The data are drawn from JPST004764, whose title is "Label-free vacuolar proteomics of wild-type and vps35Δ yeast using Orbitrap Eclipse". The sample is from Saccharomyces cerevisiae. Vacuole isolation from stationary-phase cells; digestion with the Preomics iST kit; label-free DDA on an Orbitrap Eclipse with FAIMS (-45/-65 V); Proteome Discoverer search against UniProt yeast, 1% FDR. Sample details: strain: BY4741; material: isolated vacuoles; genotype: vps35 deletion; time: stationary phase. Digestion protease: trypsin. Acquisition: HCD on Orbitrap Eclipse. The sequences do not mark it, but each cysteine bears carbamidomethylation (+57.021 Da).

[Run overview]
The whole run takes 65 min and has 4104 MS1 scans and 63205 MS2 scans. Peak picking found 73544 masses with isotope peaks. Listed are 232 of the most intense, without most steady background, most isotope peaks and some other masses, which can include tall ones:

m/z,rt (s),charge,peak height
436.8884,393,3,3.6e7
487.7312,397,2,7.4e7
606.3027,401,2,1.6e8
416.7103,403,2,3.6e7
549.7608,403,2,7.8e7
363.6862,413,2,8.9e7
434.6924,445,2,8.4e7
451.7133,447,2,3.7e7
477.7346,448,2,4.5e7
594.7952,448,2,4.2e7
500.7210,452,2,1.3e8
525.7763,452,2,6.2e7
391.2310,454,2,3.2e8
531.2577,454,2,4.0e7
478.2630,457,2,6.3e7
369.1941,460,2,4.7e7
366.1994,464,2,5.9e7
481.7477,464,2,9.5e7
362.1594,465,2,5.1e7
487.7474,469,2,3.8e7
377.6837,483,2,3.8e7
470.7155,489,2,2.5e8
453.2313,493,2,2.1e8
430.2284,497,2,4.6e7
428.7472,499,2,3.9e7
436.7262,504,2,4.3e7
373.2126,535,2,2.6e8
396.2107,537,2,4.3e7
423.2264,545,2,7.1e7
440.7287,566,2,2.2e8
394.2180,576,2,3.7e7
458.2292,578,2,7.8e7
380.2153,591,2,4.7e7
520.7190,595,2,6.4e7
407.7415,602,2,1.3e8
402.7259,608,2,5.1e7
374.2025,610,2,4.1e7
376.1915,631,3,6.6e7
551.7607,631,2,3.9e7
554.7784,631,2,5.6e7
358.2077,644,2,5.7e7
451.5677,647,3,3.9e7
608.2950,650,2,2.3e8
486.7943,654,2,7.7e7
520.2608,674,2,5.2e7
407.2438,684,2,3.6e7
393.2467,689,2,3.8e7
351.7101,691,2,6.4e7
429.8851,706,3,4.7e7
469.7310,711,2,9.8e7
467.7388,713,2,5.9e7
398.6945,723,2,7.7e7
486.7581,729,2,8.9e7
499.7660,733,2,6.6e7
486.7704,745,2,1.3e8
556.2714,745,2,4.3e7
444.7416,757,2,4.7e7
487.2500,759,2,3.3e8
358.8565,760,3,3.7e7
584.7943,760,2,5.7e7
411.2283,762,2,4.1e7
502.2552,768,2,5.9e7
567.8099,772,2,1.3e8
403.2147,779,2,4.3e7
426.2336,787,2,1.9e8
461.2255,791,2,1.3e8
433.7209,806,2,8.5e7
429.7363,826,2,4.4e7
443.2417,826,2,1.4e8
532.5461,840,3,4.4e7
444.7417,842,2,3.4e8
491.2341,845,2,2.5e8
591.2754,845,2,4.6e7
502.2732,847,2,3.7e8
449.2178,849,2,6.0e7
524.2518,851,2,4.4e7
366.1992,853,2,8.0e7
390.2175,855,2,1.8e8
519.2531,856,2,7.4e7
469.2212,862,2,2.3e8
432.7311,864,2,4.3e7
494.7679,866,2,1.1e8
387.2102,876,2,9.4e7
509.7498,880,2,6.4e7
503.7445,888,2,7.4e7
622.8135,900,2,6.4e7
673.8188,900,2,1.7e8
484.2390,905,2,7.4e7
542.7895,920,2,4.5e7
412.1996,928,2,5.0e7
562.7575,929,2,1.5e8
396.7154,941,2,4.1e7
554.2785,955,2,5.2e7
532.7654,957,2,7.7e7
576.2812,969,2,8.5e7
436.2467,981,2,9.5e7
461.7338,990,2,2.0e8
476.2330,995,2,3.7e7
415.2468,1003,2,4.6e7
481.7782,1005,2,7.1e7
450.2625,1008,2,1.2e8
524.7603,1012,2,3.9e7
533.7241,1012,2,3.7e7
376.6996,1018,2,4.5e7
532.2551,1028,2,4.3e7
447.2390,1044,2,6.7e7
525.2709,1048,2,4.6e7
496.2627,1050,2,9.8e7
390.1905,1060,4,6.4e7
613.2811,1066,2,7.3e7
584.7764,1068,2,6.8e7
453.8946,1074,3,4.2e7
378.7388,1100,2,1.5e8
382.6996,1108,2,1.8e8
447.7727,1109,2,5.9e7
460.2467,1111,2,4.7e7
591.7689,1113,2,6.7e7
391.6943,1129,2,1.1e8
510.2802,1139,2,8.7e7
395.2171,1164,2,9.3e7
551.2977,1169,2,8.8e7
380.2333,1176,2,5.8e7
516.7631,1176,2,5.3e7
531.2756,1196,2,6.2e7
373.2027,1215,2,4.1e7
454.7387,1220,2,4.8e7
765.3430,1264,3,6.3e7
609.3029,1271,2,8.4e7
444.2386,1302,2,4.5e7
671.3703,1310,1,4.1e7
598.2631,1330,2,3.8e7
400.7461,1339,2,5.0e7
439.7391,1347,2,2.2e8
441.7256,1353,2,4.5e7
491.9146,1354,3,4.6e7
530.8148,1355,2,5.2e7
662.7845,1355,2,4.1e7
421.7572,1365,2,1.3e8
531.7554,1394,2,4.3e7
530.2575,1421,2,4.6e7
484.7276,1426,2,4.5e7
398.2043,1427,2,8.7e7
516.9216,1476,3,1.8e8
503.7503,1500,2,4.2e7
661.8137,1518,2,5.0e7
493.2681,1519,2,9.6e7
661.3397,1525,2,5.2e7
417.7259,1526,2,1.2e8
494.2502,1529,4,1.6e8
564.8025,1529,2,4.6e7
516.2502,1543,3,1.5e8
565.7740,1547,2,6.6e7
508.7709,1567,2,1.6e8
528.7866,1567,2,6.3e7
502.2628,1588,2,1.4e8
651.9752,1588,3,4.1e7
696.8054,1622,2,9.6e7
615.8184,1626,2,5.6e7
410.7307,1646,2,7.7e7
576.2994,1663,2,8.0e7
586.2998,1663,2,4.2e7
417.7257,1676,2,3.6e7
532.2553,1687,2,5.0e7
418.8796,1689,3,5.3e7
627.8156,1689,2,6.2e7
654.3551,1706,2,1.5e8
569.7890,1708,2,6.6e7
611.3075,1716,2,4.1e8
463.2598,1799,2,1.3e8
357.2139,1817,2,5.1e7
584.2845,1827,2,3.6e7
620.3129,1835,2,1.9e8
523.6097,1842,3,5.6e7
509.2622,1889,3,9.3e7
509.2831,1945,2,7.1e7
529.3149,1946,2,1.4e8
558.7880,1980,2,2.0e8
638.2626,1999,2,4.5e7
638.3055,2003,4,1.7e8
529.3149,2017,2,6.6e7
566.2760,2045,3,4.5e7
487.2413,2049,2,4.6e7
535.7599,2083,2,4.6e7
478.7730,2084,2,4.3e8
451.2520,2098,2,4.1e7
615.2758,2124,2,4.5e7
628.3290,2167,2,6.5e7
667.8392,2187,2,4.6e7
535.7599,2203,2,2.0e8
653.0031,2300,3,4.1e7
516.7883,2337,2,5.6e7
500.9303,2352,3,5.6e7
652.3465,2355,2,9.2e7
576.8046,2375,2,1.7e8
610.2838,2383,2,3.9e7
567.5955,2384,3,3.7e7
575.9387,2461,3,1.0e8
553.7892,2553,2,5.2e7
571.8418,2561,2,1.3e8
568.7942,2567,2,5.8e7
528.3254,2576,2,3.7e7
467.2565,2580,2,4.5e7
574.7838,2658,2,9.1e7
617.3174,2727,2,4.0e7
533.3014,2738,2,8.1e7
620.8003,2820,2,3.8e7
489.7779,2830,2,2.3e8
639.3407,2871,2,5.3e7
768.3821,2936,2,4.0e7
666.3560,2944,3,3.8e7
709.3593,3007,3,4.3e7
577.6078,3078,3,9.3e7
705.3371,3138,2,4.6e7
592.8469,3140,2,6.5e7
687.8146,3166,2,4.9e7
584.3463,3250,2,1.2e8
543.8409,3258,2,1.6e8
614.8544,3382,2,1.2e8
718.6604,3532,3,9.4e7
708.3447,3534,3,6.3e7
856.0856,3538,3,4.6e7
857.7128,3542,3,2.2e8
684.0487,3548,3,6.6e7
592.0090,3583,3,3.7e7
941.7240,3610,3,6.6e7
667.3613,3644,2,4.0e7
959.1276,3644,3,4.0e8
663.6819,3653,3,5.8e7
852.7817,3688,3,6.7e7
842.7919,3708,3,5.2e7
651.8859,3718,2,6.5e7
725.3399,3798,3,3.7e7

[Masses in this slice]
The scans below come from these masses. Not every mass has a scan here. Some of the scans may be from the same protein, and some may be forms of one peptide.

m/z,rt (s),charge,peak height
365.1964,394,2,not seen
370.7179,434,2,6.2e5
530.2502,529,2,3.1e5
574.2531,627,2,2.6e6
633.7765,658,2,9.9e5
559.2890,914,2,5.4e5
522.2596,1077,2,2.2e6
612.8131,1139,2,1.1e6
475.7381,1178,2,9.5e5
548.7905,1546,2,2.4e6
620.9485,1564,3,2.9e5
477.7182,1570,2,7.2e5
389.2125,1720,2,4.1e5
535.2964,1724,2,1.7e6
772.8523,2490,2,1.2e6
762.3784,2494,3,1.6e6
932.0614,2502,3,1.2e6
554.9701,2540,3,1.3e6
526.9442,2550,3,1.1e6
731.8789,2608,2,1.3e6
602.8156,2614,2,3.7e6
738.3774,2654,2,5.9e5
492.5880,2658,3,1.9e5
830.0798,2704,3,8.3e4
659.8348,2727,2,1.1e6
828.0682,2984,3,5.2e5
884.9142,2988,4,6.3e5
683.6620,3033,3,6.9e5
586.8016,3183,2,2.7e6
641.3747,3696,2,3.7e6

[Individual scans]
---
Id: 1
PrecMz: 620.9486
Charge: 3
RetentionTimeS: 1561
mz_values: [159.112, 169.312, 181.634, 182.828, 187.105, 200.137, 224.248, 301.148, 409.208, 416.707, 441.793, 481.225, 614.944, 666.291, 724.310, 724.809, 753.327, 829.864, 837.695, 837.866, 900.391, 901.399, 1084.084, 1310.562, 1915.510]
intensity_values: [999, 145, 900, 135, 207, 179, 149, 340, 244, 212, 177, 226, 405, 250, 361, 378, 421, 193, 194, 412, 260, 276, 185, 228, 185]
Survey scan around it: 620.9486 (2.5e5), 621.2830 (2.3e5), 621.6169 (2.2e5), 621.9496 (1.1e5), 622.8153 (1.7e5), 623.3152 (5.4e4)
Fragment matches: [(159.112, "a2"), (187.105, "b2"), (301.148, "b3"), (481.225, "b9++"), (614.944, "p-H2O+++"), (666.291, "y5"), (724.310, "y12++"), (724.809, "y12++ isotope"), (753.327, "y6"), (837.866, "y14++"), (900.391, "y7"), (901.399, "y7 isotope"), (1310.562, "y11")]
Ranking:
1) SVNLHGDHTFSMEQMK: strong

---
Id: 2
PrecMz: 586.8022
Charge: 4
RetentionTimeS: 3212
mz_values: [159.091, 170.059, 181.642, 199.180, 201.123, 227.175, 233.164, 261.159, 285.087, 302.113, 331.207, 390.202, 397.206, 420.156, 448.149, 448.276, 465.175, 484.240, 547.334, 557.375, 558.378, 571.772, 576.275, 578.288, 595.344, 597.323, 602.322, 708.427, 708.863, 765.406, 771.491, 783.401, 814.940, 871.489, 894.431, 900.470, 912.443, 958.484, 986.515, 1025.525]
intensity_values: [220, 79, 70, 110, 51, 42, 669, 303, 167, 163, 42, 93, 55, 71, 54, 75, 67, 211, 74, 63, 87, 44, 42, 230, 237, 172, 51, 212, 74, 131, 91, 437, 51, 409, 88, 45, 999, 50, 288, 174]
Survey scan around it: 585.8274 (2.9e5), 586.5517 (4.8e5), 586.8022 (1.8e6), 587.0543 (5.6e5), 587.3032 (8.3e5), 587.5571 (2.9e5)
Fragment matches: no ion series assigned
Ranking: none found
Some peaks fit a peptide that may have been co-isolated: FLEWISSYK/2 at m/z 586.80, with b2 261.159, b3 390.202, y3 397.206, y4 484.240, y5 597.323, y6 783.401, y7 912.443, y8 1025.525

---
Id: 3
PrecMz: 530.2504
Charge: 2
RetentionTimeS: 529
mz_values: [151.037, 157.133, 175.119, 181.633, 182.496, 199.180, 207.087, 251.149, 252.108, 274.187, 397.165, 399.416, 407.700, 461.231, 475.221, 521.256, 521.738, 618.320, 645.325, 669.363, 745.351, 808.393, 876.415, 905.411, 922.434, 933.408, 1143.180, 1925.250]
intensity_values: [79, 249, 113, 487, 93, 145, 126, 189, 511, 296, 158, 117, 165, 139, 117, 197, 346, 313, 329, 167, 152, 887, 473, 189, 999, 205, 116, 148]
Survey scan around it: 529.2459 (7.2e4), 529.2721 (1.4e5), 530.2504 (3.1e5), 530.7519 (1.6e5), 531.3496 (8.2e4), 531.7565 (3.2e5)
Fragment matches: [(175.119, "y1"), (252.108, "b2"), (397.165, "b3-H2O"), (475.221, "y4"), (521.738, "p-NH3++"), (645.325, "y6"), (808.393, "y7"), (905.411, "y8-NH3"), (922.434, "y8")]
Ranking:
1) HNYGLEGNR: very strong

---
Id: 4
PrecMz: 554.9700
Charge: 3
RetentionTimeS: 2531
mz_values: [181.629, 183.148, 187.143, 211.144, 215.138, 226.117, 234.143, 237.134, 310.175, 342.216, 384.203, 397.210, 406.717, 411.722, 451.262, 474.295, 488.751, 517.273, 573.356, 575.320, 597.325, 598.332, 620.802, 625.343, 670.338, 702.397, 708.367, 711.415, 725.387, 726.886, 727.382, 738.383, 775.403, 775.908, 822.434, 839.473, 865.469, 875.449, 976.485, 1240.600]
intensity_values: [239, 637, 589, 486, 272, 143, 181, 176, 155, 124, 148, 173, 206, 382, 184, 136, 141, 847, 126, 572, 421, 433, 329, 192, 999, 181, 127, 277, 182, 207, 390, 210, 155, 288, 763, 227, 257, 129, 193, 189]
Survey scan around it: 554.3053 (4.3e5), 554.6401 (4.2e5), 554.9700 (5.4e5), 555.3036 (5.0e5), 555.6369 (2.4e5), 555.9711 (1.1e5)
Fragment matches: [(183.148, "a2"), (211.144, "b2"), (234.143, "y2"), (488.751, "y8++"), (517.273, "y13+++"), (575.320, "y5"), (620.802, "y10++"), (670.338, "y11++"), (726.886, "y12++"), (738.383, "y6"), (775.403, "y13++"), (775.908, "y13++ isotope"), (875.449, "y7"), (976.485, "y8"), (1240.600, "y10")]
Ranking:
1) IPIVTYTHYPIMSK: very strong
Likely interfering peptide: TIVHFLQPQSISYK/3 at m/z 554.30, with b2 215.138, y2 310.175, y3 397.210, b4 451.262, y5 597.325, b5 598.332, b6 711.415, y7 822.434, b7 839.473

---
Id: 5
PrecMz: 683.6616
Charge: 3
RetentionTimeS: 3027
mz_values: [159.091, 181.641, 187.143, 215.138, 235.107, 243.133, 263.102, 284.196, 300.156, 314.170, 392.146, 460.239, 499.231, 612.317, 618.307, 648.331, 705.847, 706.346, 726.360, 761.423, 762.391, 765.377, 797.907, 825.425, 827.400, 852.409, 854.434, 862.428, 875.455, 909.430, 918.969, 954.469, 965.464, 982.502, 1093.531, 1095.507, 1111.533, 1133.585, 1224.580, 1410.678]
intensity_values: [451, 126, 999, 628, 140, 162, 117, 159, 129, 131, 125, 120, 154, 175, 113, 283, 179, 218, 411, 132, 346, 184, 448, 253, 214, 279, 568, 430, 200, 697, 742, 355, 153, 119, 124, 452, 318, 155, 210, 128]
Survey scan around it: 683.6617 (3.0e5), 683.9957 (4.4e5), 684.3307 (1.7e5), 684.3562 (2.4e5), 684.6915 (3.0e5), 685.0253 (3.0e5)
Fragment matches: [(159.091, "immonium W"), (499.231, "b4"), (612.317, "b5"), (618.307, "y5"), (726.360, "b6"), (765.377, "y6"), (825.425, "b7"), (852.409, "y7"), (909.430, "y8"), (954.469, "b8"), (965.464, "y16-H2O++"), (1095.507, "y9")]
Ranking:
1) THM[Oxidation]IINVEWGSFDNELK: very strong

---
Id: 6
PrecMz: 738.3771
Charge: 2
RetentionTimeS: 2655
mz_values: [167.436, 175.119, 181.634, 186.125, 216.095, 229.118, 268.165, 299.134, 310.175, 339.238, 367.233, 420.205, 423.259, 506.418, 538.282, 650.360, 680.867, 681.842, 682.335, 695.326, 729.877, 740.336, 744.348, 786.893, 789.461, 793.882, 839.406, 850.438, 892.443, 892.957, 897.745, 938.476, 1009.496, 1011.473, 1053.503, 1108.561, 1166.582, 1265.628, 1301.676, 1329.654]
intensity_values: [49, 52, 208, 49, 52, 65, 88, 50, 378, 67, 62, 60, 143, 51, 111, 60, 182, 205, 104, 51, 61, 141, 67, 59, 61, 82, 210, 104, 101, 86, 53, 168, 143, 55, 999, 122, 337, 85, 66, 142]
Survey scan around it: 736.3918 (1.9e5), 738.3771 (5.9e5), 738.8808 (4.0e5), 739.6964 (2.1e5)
Fragment matches: [(229.118, "internal DI"), (310.175, "y2"), (420.205, "b7++"), (423.259, "y3"), (538.282, "y4"), (680.867, "y11++"), (729.877, "p-NH3++"), (740.336, "b6"), (789.461, "y7-H2O"), (839.406, "b7"), (938.476, "b8"), (1053.503, "b9"), (1166.582, "b10"), (1329.654, "b11")]
Ranking:
1) DRFYSAVVDIYK: very strong

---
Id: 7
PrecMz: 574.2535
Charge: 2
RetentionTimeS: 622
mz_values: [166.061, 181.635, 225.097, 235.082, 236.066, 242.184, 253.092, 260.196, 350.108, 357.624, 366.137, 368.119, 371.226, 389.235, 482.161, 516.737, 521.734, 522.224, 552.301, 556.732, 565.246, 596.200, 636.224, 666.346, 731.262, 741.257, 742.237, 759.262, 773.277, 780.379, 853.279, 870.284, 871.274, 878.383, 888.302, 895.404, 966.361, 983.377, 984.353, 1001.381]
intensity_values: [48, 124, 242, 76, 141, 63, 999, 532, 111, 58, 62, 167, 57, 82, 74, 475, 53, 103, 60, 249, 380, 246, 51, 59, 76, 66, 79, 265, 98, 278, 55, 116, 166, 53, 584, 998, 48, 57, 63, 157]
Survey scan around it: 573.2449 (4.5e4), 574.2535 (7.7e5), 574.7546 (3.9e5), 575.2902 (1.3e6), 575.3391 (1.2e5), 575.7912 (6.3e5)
Fragment matches: [(225.097, "a2"), (235.082, "b2-H2O"), (242.184, "y2-H2O"), (253.092, "b2"), (260.196, "y2"), (350.108, "b3-H2O"), (368.119, "b3"), (371.226, "y3-H2O"), (389.235, "y3"), (482.161, "b4"), (516.737, "y8++"), (552.301, "y4"), (565.246, "p-H2O++"), (596.200, "b5"), (666.346, "y5"), (741.257, "b6-H2O"), (742.237, "b6-NH3"), (759.262, "b6"), (780.379, "y6"), (870.284, "b7-H2O"), (871.274, "b7-NH3"), (878.383, "y7-NH3"), (888.302, "b7"), (895.404, "y7"), (983.377, "b8-H2O"), (984.353, "b8-NH3"), (1001.381, "b8")]
Ranking:
1) DHDNNYELK: very strong

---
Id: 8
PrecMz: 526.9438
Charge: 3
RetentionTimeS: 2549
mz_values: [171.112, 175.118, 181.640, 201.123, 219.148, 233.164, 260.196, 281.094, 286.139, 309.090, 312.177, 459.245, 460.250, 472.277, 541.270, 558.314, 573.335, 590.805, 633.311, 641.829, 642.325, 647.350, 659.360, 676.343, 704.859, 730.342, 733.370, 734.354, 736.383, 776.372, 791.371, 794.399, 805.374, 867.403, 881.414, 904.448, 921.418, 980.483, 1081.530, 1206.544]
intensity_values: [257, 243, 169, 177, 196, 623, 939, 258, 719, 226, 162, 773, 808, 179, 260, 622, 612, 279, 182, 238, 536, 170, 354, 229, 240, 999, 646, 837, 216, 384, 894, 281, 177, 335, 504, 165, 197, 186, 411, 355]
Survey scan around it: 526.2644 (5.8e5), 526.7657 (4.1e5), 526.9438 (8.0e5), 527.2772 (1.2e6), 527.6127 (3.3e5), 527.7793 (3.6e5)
Fragment matches: no ion series assigned
Ranking: unassigned

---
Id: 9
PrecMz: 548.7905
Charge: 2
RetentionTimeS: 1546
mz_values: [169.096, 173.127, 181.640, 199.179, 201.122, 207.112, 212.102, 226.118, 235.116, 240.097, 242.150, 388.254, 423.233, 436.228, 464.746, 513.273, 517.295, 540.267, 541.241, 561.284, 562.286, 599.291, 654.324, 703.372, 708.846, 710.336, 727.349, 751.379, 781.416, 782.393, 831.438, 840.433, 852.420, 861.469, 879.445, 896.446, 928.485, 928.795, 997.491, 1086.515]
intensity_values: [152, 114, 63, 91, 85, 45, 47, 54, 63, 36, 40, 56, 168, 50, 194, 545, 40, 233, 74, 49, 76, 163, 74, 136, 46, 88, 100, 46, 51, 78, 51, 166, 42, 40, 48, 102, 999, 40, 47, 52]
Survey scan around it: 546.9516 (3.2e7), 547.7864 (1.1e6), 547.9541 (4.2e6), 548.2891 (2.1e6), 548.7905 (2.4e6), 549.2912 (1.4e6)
Fragment matches: [(169.096, "b2"), (226.118, "internal PQ"), (242.150, "internal LQ"), (388.254, "y3"), (464.746, "y7++"), (513.273, "y8++"), (517.295, "y4"), (541.241, "internal PQWE"), (654.324, "internal PQWEL"), (703.372, "y5"), (751.379, "internal PPQWEL"), (831.438, "y6"), (928.485, "y7")]
Ranking:
1) APPQWELQK: very strong

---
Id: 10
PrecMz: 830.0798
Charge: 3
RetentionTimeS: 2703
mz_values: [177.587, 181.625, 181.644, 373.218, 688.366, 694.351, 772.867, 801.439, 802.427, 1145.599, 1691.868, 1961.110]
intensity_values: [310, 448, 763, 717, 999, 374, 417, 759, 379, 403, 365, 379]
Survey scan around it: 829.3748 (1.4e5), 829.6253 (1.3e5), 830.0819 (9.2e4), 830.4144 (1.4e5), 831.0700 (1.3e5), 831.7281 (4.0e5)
Fragment matches: [(373.218, "y3"), (688.366, "y6"), (694.351, "b12++"), (801.439, "b7")]
Ranking:
1) YVRPLGDTQIDEDNAISLDPTR: weak

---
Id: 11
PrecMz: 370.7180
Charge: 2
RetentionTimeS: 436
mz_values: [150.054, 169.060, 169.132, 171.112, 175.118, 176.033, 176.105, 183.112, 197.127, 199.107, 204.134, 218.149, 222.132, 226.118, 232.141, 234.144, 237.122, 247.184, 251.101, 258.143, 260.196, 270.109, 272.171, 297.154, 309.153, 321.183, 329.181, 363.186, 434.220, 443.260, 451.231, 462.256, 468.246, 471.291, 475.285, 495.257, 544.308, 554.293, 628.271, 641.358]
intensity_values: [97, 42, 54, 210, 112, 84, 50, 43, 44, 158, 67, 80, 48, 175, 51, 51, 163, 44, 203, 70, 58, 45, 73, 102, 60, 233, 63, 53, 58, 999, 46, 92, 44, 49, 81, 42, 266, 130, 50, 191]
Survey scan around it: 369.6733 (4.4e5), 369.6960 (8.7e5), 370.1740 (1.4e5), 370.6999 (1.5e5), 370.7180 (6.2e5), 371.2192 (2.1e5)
Fragment matches: [(169.132, "a2"), (171.112, "internal PT-CO"), (197.127, "b2"), (199.107, "internal PT"), (218.149, "y2"), (222.132, "y4++"), (226.118, "internal PQ"), (297.154, "internal PQA"), (321.183, "y6++"), (329.181, "y3-NH3"), (443.260, "y4"), (495.257, "internal PTPQA"), (544.308, "y5"), (641.358, "y6")]
Ranking:
1) VPTPQAK: strong

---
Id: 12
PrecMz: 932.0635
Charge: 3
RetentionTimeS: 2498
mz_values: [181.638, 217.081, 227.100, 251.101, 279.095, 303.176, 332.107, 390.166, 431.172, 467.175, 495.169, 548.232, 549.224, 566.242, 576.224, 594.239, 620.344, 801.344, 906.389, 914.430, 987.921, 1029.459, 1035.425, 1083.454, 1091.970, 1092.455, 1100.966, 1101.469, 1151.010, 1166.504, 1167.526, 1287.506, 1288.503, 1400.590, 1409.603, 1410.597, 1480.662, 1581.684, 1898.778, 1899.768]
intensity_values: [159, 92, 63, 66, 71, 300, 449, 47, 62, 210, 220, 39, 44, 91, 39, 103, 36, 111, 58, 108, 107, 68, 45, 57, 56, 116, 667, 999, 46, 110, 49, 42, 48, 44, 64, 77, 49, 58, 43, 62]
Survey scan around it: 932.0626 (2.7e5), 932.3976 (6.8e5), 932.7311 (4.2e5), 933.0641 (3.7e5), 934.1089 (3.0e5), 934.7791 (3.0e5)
Fragment matches: [(217.081, "b2"), (227.100, "internal PE"), (251.101, "internal DY-CO"), (279.095, "internal DY"), (303.176, "y2"), (332.107, "b3"), (390.166, "internal PEY"), (467.175, "a4"), (495.169, "b4"), (566.242, "a5"), (576.224, "b5-H2O"), (594.239, "b5"), (801.344, "y6"), (906.389, "y15++"), (914.430, "y7"), (987.921, "y16++"), (1029.459, "y8"), (1091.970, "y18-H2O++"), (1092.455, "y18-NH3++"), (1100.966, "y18++"), (1101.469, "y18++ isotope"), (1409.603, "y11"), (1410.597, "y11 isotope"), (1581.684, "y13")]
Ranking:
1) TDDYVPEYTETANEHDLGYYDQR: very strong

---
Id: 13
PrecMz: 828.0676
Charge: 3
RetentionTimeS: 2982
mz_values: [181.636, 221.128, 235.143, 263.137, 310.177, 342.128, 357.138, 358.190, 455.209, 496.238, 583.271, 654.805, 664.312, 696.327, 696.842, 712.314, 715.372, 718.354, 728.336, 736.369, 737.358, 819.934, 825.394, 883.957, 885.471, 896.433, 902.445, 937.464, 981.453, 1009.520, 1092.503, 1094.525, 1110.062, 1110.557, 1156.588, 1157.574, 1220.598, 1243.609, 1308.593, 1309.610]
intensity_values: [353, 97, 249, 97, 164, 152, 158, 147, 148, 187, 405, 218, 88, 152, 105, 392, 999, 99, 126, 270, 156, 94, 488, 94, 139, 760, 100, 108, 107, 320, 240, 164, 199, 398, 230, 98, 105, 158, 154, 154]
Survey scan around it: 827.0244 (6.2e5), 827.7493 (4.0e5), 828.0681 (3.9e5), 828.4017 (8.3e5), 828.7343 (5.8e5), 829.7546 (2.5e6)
Fragment matches: [(310.177, "y2"), (357.138, "internal PSGD"), (496.238, "y4"), (583.271, "y5"), (654.805, "b13-H2O++"), (712.314, "y6"), (718.354, "b7-H2O"), (728.336, "b14-H2O++"), (736.369, "b7"), (825.394, "y7"), (896.433, "y8"), (902.445, "b9-H2O"), (1009.520, "y9"), (1092.503, "b11"), (1156.588, "y10"), (1243.609, "y11"), (1308.593, "b13-H2O")]
Ranking:
1) VVHQQGSPSGDFSFLALESGEYK: very strong

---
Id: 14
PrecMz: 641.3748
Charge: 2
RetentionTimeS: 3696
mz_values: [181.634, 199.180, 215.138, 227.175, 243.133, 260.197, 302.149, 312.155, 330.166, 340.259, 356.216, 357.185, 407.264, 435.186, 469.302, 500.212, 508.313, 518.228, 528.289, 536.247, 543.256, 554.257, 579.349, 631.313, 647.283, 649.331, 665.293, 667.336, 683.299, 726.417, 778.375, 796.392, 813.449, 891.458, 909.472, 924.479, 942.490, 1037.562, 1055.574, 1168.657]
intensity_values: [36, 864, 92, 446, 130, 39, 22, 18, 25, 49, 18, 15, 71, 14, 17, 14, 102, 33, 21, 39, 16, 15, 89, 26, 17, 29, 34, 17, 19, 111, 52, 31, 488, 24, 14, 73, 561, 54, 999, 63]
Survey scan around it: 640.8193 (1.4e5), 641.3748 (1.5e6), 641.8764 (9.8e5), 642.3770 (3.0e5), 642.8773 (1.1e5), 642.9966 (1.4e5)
Fragment matches: [(199.180, "a2"), (215.138, "internal IE-CO"), (227.175, "b2"), (243.133, "internal IE"), (260.197, "y2"), (312.155, "internal IES-H2O"), (330.166, "internal IES"), (340.259, "b3"), (356.216, "internal IIE"), (407.264, "y3"), (435.186, "internal ESFA"), (469.302, "b4"), (508.313, "y4"), (528.289, "y9++"), (579.349, "y5"), (726.417, "y6"), (813.449, "y7"), (924.479, "y8-H2O"), (942.490, "y8"), (1037.562, "y9-H2O"), (1055.574, "y9"), (1168.657, "y10")]
Ranking:
1) LIIESFATFLK: very strong

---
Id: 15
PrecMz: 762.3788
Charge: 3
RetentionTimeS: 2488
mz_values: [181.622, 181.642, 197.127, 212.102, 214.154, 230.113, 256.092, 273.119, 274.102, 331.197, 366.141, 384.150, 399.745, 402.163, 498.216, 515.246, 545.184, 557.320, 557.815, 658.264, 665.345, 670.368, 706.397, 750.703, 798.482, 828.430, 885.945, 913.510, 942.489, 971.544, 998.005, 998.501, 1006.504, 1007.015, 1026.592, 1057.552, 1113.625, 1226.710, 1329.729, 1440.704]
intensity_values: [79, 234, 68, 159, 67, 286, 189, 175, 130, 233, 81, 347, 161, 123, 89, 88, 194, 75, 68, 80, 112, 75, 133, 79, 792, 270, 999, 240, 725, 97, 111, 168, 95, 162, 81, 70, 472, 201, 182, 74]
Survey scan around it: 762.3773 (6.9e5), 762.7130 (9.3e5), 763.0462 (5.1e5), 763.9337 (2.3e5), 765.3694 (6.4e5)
Fragment matches: [(212.102, "internal TQ-H2O"), (230.113, "internal TQ"), (256.092, "b3-H2O"), (274.102, "b3"), (331.197, "y3"), (384.150, "b4-H2O"), (399.745, "y7++"), (402.163, "b4"), (498.216, "b5-NH3"), (515.246, "b5"), (557.320, "y10++"), (706.397, "y13++"), (798.482, "y7"), (828.430, "y15++"), (885.945, "y16++"), (913.510, "y8"), (942.489, "y17++"), (998.005, "y18-NH3++"), (998.501, "y18-NH3++ isotope"), (1026.592, "y9"), (1113.625, "y10"), (1226.710, "y11")]
Ranking:
1) GDTQIDEDNAISLDPTRLPSK: very strong

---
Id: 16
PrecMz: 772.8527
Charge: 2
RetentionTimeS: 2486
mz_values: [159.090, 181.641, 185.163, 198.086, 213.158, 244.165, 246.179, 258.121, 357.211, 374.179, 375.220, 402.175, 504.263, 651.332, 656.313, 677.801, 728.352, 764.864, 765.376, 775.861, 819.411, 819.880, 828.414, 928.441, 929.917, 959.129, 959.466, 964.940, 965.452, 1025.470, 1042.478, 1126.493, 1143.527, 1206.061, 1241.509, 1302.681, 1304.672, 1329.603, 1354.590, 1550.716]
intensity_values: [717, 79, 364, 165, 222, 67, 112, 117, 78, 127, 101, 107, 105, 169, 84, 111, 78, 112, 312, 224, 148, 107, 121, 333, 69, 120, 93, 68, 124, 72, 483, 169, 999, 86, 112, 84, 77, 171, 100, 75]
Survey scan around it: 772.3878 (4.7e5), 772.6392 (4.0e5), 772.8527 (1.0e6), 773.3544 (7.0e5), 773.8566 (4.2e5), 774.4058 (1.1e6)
Fragment matches: [(159.090, "immonium W"), (198.086, "b3-H2O"), (246.179, "y2"), (258.121, "internal AW"), (357.211, "y3-H2O"), (374.179, "a4"), (375.220, "y3"), (402.175, "b4"), (504.263, "y4"), (651.332, "y5"), (765.376, "y6"), (928.441, "y7"), (1042.478, "y8"), (1126.493, "y9-NH3"), (1143.527, "y9"), (1329.603, "y10")]
Ranking:
1) GSAWTNYNFEEVK: very strong

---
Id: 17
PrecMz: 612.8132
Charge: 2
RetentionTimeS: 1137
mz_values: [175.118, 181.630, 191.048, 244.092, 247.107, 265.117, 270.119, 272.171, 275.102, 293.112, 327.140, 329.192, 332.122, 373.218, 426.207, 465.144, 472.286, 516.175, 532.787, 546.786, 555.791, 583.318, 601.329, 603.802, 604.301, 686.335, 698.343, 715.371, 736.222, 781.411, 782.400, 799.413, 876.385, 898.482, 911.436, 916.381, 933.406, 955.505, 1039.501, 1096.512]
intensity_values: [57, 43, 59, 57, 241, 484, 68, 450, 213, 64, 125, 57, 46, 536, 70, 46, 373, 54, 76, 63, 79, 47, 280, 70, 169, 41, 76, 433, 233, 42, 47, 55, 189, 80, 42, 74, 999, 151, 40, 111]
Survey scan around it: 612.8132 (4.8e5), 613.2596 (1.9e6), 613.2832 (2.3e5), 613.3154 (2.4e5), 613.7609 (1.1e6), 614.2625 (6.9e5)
Fragment matches: [(270.119, "y2"), (327.140, "y3"), (426.207, "y4"), (546.786, "b10++"), (603.802, "p-H2O++"), (604.301, "p-NH3++"), (686.335, "b6"), (781.411, "y7"), (782.400, "b7-NH3"), (799.413, "b7"), (898.482, "b8"), (955.505, "b9"), (1039.501, "y9"), (1096.512, "y10")]
Ranking:
1) KGEELEIVGHN: very strong

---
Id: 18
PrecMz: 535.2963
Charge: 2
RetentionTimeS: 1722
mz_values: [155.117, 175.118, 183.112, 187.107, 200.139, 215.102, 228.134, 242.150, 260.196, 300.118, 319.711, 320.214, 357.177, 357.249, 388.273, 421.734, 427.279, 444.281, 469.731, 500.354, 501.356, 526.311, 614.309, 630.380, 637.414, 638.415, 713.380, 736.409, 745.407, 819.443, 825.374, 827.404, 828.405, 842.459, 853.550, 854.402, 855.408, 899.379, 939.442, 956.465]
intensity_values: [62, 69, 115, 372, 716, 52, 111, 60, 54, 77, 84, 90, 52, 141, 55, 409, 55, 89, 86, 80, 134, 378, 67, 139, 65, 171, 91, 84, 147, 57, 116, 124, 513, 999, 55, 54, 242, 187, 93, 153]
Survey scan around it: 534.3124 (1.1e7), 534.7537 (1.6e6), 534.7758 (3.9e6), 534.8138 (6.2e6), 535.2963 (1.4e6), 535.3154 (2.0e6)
Fragment matches: [(187.107, "internal SV"), (200.139, "a2"), (228.134, "b2"), (260.196, "y2"), (300.118, "internal PDS"), (357.249, "y3"), (421.734, "y8++"), (444.281, "y4"), (630.380, "y6"), (745.407, "y7"), (842.459, "y8")]
Ranking:
1) NLPDSVSPIK: very strong

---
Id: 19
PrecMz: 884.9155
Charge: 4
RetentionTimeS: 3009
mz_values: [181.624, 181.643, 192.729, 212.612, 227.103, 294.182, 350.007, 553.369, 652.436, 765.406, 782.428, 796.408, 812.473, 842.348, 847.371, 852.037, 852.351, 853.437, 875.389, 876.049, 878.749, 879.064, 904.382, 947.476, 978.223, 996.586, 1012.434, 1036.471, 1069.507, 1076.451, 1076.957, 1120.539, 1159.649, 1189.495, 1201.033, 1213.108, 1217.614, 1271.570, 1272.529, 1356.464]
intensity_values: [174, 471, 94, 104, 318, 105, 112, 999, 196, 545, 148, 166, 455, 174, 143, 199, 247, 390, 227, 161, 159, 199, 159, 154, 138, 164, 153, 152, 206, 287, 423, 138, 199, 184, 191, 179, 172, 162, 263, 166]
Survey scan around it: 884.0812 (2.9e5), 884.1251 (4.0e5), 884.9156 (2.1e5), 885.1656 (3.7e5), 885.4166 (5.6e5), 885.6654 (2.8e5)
Fragment matches: no ion series assigned
Ranking: none found

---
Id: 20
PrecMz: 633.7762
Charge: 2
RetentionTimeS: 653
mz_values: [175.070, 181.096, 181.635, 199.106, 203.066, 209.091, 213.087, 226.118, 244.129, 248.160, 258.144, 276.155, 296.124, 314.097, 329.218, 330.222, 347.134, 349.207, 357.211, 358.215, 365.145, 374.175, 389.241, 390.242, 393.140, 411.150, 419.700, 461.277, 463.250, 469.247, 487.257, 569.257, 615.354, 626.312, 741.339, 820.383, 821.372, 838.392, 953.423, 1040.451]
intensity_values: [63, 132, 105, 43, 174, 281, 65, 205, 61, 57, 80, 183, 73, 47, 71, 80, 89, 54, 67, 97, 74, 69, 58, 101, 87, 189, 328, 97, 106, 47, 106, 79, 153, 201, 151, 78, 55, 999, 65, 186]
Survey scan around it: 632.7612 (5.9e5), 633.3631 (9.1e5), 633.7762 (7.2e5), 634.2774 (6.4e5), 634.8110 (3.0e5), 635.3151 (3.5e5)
Fragment matches: [(175.070, "internal SD-CO"), (199.106, "a2"), (203.066, "internal SD"), (209.091, "b2-H2O"), (213.087, "internal DP"), (248.160, "y2"), (296.124, "b3-H2O"), (349.207, "y3"), (393.140, "internal DYN"), (411.150, "b4-H2O"), (419.700, "y7++"), (463.250, "y4"), (569.257, "y10++"), (626.312, "y5"), (741.339, "y6"), (820.383, "y7-H2O"), (821.372, "y7-NH3"), (838.392, "y7"), (953.423, "y8"), (1040.451, "y9")]
Ranking:
1) EPSDPDYNTTK: very strong

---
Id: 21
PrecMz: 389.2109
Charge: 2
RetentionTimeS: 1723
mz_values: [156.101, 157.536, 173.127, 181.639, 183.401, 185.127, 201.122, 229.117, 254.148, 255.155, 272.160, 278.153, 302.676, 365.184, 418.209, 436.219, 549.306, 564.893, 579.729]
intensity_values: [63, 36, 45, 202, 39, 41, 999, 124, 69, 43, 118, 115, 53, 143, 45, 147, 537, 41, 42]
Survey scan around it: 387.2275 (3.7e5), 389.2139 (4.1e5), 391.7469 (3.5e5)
Fragment matches: [(185.127, "internal LA"), (201.122, "a2"), (229.117, "b2"), (254.148, "internal LAS-H2O"), (272.160, "internal LAS"), (278.153, "y2"), (365.184, "y3"), (418.209, "y4-H2O"), (436.219, "y4"), (549.306, "y5")]
Ranking:
1) DILASMK: very strong

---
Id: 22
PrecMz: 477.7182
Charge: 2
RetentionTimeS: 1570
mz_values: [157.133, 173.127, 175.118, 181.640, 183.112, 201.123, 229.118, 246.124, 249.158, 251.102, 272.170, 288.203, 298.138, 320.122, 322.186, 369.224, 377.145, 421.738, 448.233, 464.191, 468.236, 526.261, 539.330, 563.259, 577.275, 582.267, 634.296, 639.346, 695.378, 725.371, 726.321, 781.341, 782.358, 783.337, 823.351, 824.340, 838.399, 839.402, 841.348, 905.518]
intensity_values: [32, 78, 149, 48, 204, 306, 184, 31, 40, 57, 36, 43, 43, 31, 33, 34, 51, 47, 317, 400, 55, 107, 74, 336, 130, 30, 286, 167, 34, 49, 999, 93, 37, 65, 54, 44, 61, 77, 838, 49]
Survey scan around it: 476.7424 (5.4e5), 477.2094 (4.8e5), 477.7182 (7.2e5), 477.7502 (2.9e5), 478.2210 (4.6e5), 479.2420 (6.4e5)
Fragment matches: [(175.118, "y1"), (201.123, "a2"), (229.118, "b2"), (288.203, "y2"), (448.233, "y3"), (563.259, "y4"), (726.321, "y5"), (841.348, "y6")]
Ranking:
1) LDYDCLR: very strong

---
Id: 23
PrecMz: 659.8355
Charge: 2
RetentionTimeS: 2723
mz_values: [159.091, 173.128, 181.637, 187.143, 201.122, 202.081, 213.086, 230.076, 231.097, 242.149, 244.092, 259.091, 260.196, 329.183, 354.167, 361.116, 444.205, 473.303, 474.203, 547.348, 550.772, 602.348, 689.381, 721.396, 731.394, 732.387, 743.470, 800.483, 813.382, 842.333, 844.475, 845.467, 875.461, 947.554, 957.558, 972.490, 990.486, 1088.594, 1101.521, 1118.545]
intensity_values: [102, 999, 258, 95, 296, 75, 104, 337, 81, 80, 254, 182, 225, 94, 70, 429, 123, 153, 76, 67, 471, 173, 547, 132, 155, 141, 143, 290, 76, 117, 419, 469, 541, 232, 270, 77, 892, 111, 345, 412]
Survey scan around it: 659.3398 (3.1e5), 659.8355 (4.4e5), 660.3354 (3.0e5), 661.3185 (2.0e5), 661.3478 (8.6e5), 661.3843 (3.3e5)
Fragment matches: [(159.091, "immonium W"), (173.128, "a2"), (201.122, "b2"), (242.149, "internal LQ"), (244.092, "internal QD"), (260.196, "y2"), (329.183, "b3"), (444.205, "b4"), (473.303, "y4"), (550.772, "y9-H2O++"), (602.348, "y5"), (689.381, "y6"), (875.461, "y7"), (990.486, "y8"), (1101.521, "y9-NH3"), (1118.545, "y9")]
Ranking:
1) SLQDWSENVLK: very strong
Likely interfering peptide: NDMILENDIIK/2 at m/z 659.34, with b2 230.076, b3 361.116, b4 474.203, y6 731.394, y7 844.475, y8 957.558, y9 1088.594

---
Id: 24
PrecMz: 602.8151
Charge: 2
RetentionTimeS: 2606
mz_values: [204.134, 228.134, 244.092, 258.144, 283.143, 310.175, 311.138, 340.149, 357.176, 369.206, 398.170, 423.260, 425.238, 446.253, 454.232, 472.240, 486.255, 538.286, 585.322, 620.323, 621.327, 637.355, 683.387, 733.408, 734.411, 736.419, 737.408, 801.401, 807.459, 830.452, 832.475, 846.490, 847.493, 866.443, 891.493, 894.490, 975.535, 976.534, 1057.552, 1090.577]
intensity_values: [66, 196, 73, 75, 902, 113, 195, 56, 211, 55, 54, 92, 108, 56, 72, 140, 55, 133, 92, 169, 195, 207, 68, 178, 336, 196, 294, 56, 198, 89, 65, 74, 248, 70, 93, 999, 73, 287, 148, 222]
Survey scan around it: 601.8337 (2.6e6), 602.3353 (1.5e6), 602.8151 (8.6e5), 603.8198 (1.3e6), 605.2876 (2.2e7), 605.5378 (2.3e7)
Relative to scan 6, this peptide measures about 271.12 Da lighter. Recurring here: that scan's y2, y3 and y4.
Fragment matches: [(258.144, "internal SAV"), (283.143, "a2"), (310.175, "y2"), (311.138, "b2"), (398.170, "b3"), (423.260, "y3"), (538.286, "y4"), (620.323, "y5-NH3"), (637.355, "y5"), (736.419, "y6"), (807.459, "y7"), (894.490, "y8"), (1057.552, "y9")]
Ranking:
1) FYSAVVDIYK: very strong
Likely interfering peptide: VHVALYFIEPTGHGLR/3 at m/z 603.66, with b6 683.387, y7 737.408, b7 830.452, y8 866.443

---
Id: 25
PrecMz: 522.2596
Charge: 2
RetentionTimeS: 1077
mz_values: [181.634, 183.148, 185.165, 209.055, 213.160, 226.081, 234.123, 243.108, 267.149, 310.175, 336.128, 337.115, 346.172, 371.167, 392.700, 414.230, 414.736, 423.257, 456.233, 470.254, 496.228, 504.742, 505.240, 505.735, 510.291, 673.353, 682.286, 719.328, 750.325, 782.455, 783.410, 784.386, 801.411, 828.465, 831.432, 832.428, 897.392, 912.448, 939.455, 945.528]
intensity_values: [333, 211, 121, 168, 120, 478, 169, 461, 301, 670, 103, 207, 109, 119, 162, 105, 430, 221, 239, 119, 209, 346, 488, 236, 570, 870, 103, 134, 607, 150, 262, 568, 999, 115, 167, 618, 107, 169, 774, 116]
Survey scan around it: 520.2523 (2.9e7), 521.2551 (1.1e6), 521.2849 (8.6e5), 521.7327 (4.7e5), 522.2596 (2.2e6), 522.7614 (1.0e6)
Fragment matches: [(226.081, "b2-NH3"), (243.108, "b2"), (310.175, "y2"), (371.167, "b3"), (392.700, "y6-NH3++"), (423.257, "y3"), (456.233, "y7-H2O++"), (510.291, "y4"), (673.353, "y5"), (784.386, "y6-NH3"), (801.411, "y6"), (912.448, "y7-NH3")]
Ranking:
1) NQQYSLYK: very strong

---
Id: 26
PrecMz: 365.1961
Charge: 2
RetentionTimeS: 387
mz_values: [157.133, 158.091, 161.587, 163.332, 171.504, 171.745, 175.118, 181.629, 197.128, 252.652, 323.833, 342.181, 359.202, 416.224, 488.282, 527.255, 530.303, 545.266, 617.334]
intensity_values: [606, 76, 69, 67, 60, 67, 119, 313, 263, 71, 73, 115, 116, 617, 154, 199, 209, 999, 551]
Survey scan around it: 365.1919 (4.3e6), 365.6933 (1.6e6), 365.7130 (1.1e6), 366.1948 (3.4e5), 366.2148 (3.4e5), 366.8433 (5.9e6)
Fragment matches: [(157.133, "a2"), (158.091, "y1-NH3"), (175.118, "y1"), (342.181, "y3-NH3"), (359.202, "y3"), (416.224, "y4"), (527.255, "y5-H2O"), (545.266, "y5")]
Ranking:
1) AIEGPSR: very strong

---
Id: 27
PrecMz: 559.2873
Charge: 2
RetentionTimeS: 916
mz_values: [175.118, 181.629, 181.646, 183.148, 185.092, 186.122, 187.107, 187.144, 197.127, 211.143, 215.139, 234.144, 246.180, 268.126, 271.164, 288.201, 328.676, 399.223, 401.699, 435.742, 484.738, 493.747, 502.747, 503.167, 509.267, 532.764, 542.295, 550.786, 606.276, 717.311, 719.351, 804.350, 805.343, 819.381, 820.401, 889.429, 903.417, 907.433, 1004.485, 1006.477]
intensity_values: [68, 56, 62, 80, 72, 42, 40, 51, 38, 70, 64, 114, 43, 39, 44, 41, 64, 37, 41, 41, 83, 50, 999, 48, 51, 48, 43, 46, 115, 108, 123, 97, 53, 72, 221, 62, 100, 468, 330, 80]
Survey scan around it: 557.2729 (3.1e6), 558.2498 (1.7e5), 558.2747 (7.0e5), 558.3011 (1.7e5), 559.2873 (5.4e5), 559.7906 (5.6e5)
Fragment matches: [(183.148, "a2"), (185.092, "internal PS"), (187.144, "internal TL-CO"), (197.127, "internal TL-H2O"), (211.143, "b2"), (215.139, "internal TL"), (234.144, "y2"), (399.223, "b4"), (401.699, "y7-H2O++"), (502.747, "y9++"), (606.276, "y5"), (719.351, "y6"), (820.401, "y7"), (889.429, "y8-H2O"), (907.433, "y8"), (1004.485, "y9")]
Ranking:
1) IPSTLNEESK: very strong

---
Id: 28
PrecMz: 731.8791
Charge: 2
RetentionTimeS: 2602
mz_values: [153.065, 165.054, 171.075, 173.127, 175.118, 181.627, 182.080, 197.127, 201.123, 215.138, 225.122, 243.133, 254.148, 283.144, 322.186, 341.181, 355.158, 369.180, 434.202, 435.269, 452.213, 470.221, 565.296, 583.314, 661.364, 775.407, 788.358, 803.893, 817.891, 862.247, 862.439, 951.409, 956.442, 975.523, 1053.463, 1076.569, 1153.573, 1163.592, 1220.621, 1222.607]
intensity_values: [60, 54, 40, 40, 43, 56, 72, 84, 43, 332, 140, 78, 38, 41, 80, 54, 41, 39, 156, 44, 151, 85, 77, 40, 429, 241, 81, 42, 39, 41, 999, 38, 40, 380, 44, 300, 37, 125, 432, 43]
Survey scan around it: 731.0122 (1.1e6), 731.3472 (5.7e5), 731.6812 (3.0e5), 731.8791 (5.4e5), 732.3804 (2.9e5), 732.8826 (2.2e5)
Fragment matches: [(173.127, "internal IS-CO"), (175.118, "y1"), (201.123, "internal IS"), (215.138, "a2"), (225.122, "b2-H2O"), (243.133, "b2"), (322.186, "y2"), (435.269, "y3"), (470.221, "b5-H2O"), (661.364, "y5"), (775.407, "y6"), (862.439, "y7"), (975.523, "y8"), (1076.569, "y9"), (1163.592, "y10"), (1220.621, "y11")]
Ranking:
1) ELGSTISNPEIFR: very strong

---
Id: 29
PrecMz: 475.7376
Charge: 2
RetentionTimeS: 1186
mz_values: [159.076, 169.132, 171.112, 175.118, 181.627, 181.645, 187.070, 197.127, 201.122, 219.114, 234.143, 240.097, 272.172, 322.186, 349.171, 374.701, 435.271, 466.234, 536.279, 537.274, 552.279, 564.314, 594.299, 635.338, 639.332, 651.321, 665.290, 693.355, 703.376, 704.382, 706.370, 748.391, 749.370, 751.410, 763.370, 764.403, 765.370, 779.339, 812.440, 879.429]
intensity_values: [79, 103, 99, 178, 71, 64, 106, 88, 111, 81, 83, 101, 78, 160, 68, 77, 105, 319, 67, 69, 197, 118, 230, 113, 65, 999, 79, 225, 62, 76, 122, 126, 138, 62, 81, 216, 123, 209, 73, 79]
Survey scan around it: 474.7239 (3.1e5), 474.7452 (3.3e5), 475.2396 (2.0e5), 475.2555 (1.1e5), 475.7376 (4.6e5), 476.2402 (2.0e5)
Fragment matches: [(159.076, "a2"), (175.118, "y1"), (187.070, "b2"), (322.186, "y2"), (537.274, "y4"), (594.299, "y5"), (651.321, "y6"), (764.403, "y7"), (879.429, "y8")]
Ranking:
1) ADLGGTNFR: very strong

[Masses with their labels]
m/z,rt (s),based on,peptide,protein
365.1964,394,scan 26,AIEGPSR,NHA1
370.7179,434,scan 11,VPTPQAK,YNL247W
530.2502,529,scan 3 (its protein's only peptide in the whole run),HNYGLEGNR,PRI2 (rests on one peptide)
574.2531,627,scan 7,DHDNNYELK,HSP26
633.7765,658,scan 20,EPSDPDYNTTK,ALG11
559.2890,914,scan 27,IPSTLNEESK,HSP26
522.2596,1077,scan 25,NQQYSLYK,ALG11
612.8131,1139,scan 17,KGEELEIVGHN,TUF1
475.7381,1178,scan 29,ADLGGTNFR,GLK1
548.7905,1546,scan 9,APPQWELQK,ALG11
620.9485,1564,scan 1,SVNLHGDHTFSMEQMK,GLK1
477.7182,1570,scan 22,LDYDCLR,ALG11
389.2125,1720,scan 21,DILASMK,PYP1
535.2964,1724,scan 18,NLPDSVSPIK,ALG11
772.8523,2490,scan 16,GSAWTNYNFEEVK,ALG11
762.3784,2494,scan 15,GDTQIDEDNAISLDPTRLPSK,YDL206W
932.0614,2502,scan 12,TDDYVPEYTETANEHDLGYYDQR,RCR1
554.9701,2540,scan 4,IPIVTYTHYPIMSK,ALG11
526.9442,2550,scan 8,no label,-
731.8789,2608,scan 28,ELGSTISNPEIFR,YNL247W
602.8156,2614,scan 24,FYSAVVDIYK,ATG15
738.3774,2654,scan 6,DRFYSAVVDIYK,ATG15
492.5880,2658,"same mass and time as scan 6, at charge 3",DRFYSAVVDIYK,ATG15
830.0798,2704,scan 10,YVRPLGDTQIDEDNAISLDPTR (uncertain),"YDL206W, if the peptide is right"
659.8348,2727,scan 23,SLQDWSENVLK,ALG11
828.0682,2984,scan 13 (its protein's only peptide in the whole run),VVHQQGSPSGDFSFLALESGEYK,ERP6 (rests on one peptide)
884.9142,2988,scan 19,no label,-
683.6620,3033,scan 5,THM[Oxidation]IINVEWGSFDNELK,GLK1
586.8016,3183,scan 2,no label,-
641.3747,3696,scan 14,LIIESFATFLK,ALG11

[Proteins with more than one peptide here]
- Scans 1, 5 and 29: 3 peptides of Glucokinase-1 (GLK1, P17709). These scans cover residues 84-92, 95-110 and 282-298 of its 500 residues.
- Scans 4, 9, 14, 16, 18, 20, 22, 23 and 25: 9 peptides of GDP-Man:Man(3)GlcNAc(2)-PP-Dol alpha-1,2-mannosyltransferase (ALG11, P53954). These scans cover residues 2-14, 206-219, 323-343, 361-371, 446-454, 473-483, 501-507 and 513-520 of its 548 residues.
- Scans 6 and 24: 2 peptides of Putative lipase ATG15 (ATG15, P25641). These scans cover residues 304-315 of its 520 residues.
- Scans 7 and 27: 2 peptides of Heat shock protein 26 (HSP26, P15992). These scans cover residues 99-107 and 136-145 of its 214 residues.
- Scans 11 and 28: 2 peptides of Cysteine--tRNA ligase (YNL247W, P53852). These scans cover residues 26-32 and 223-235 of its 767 residues.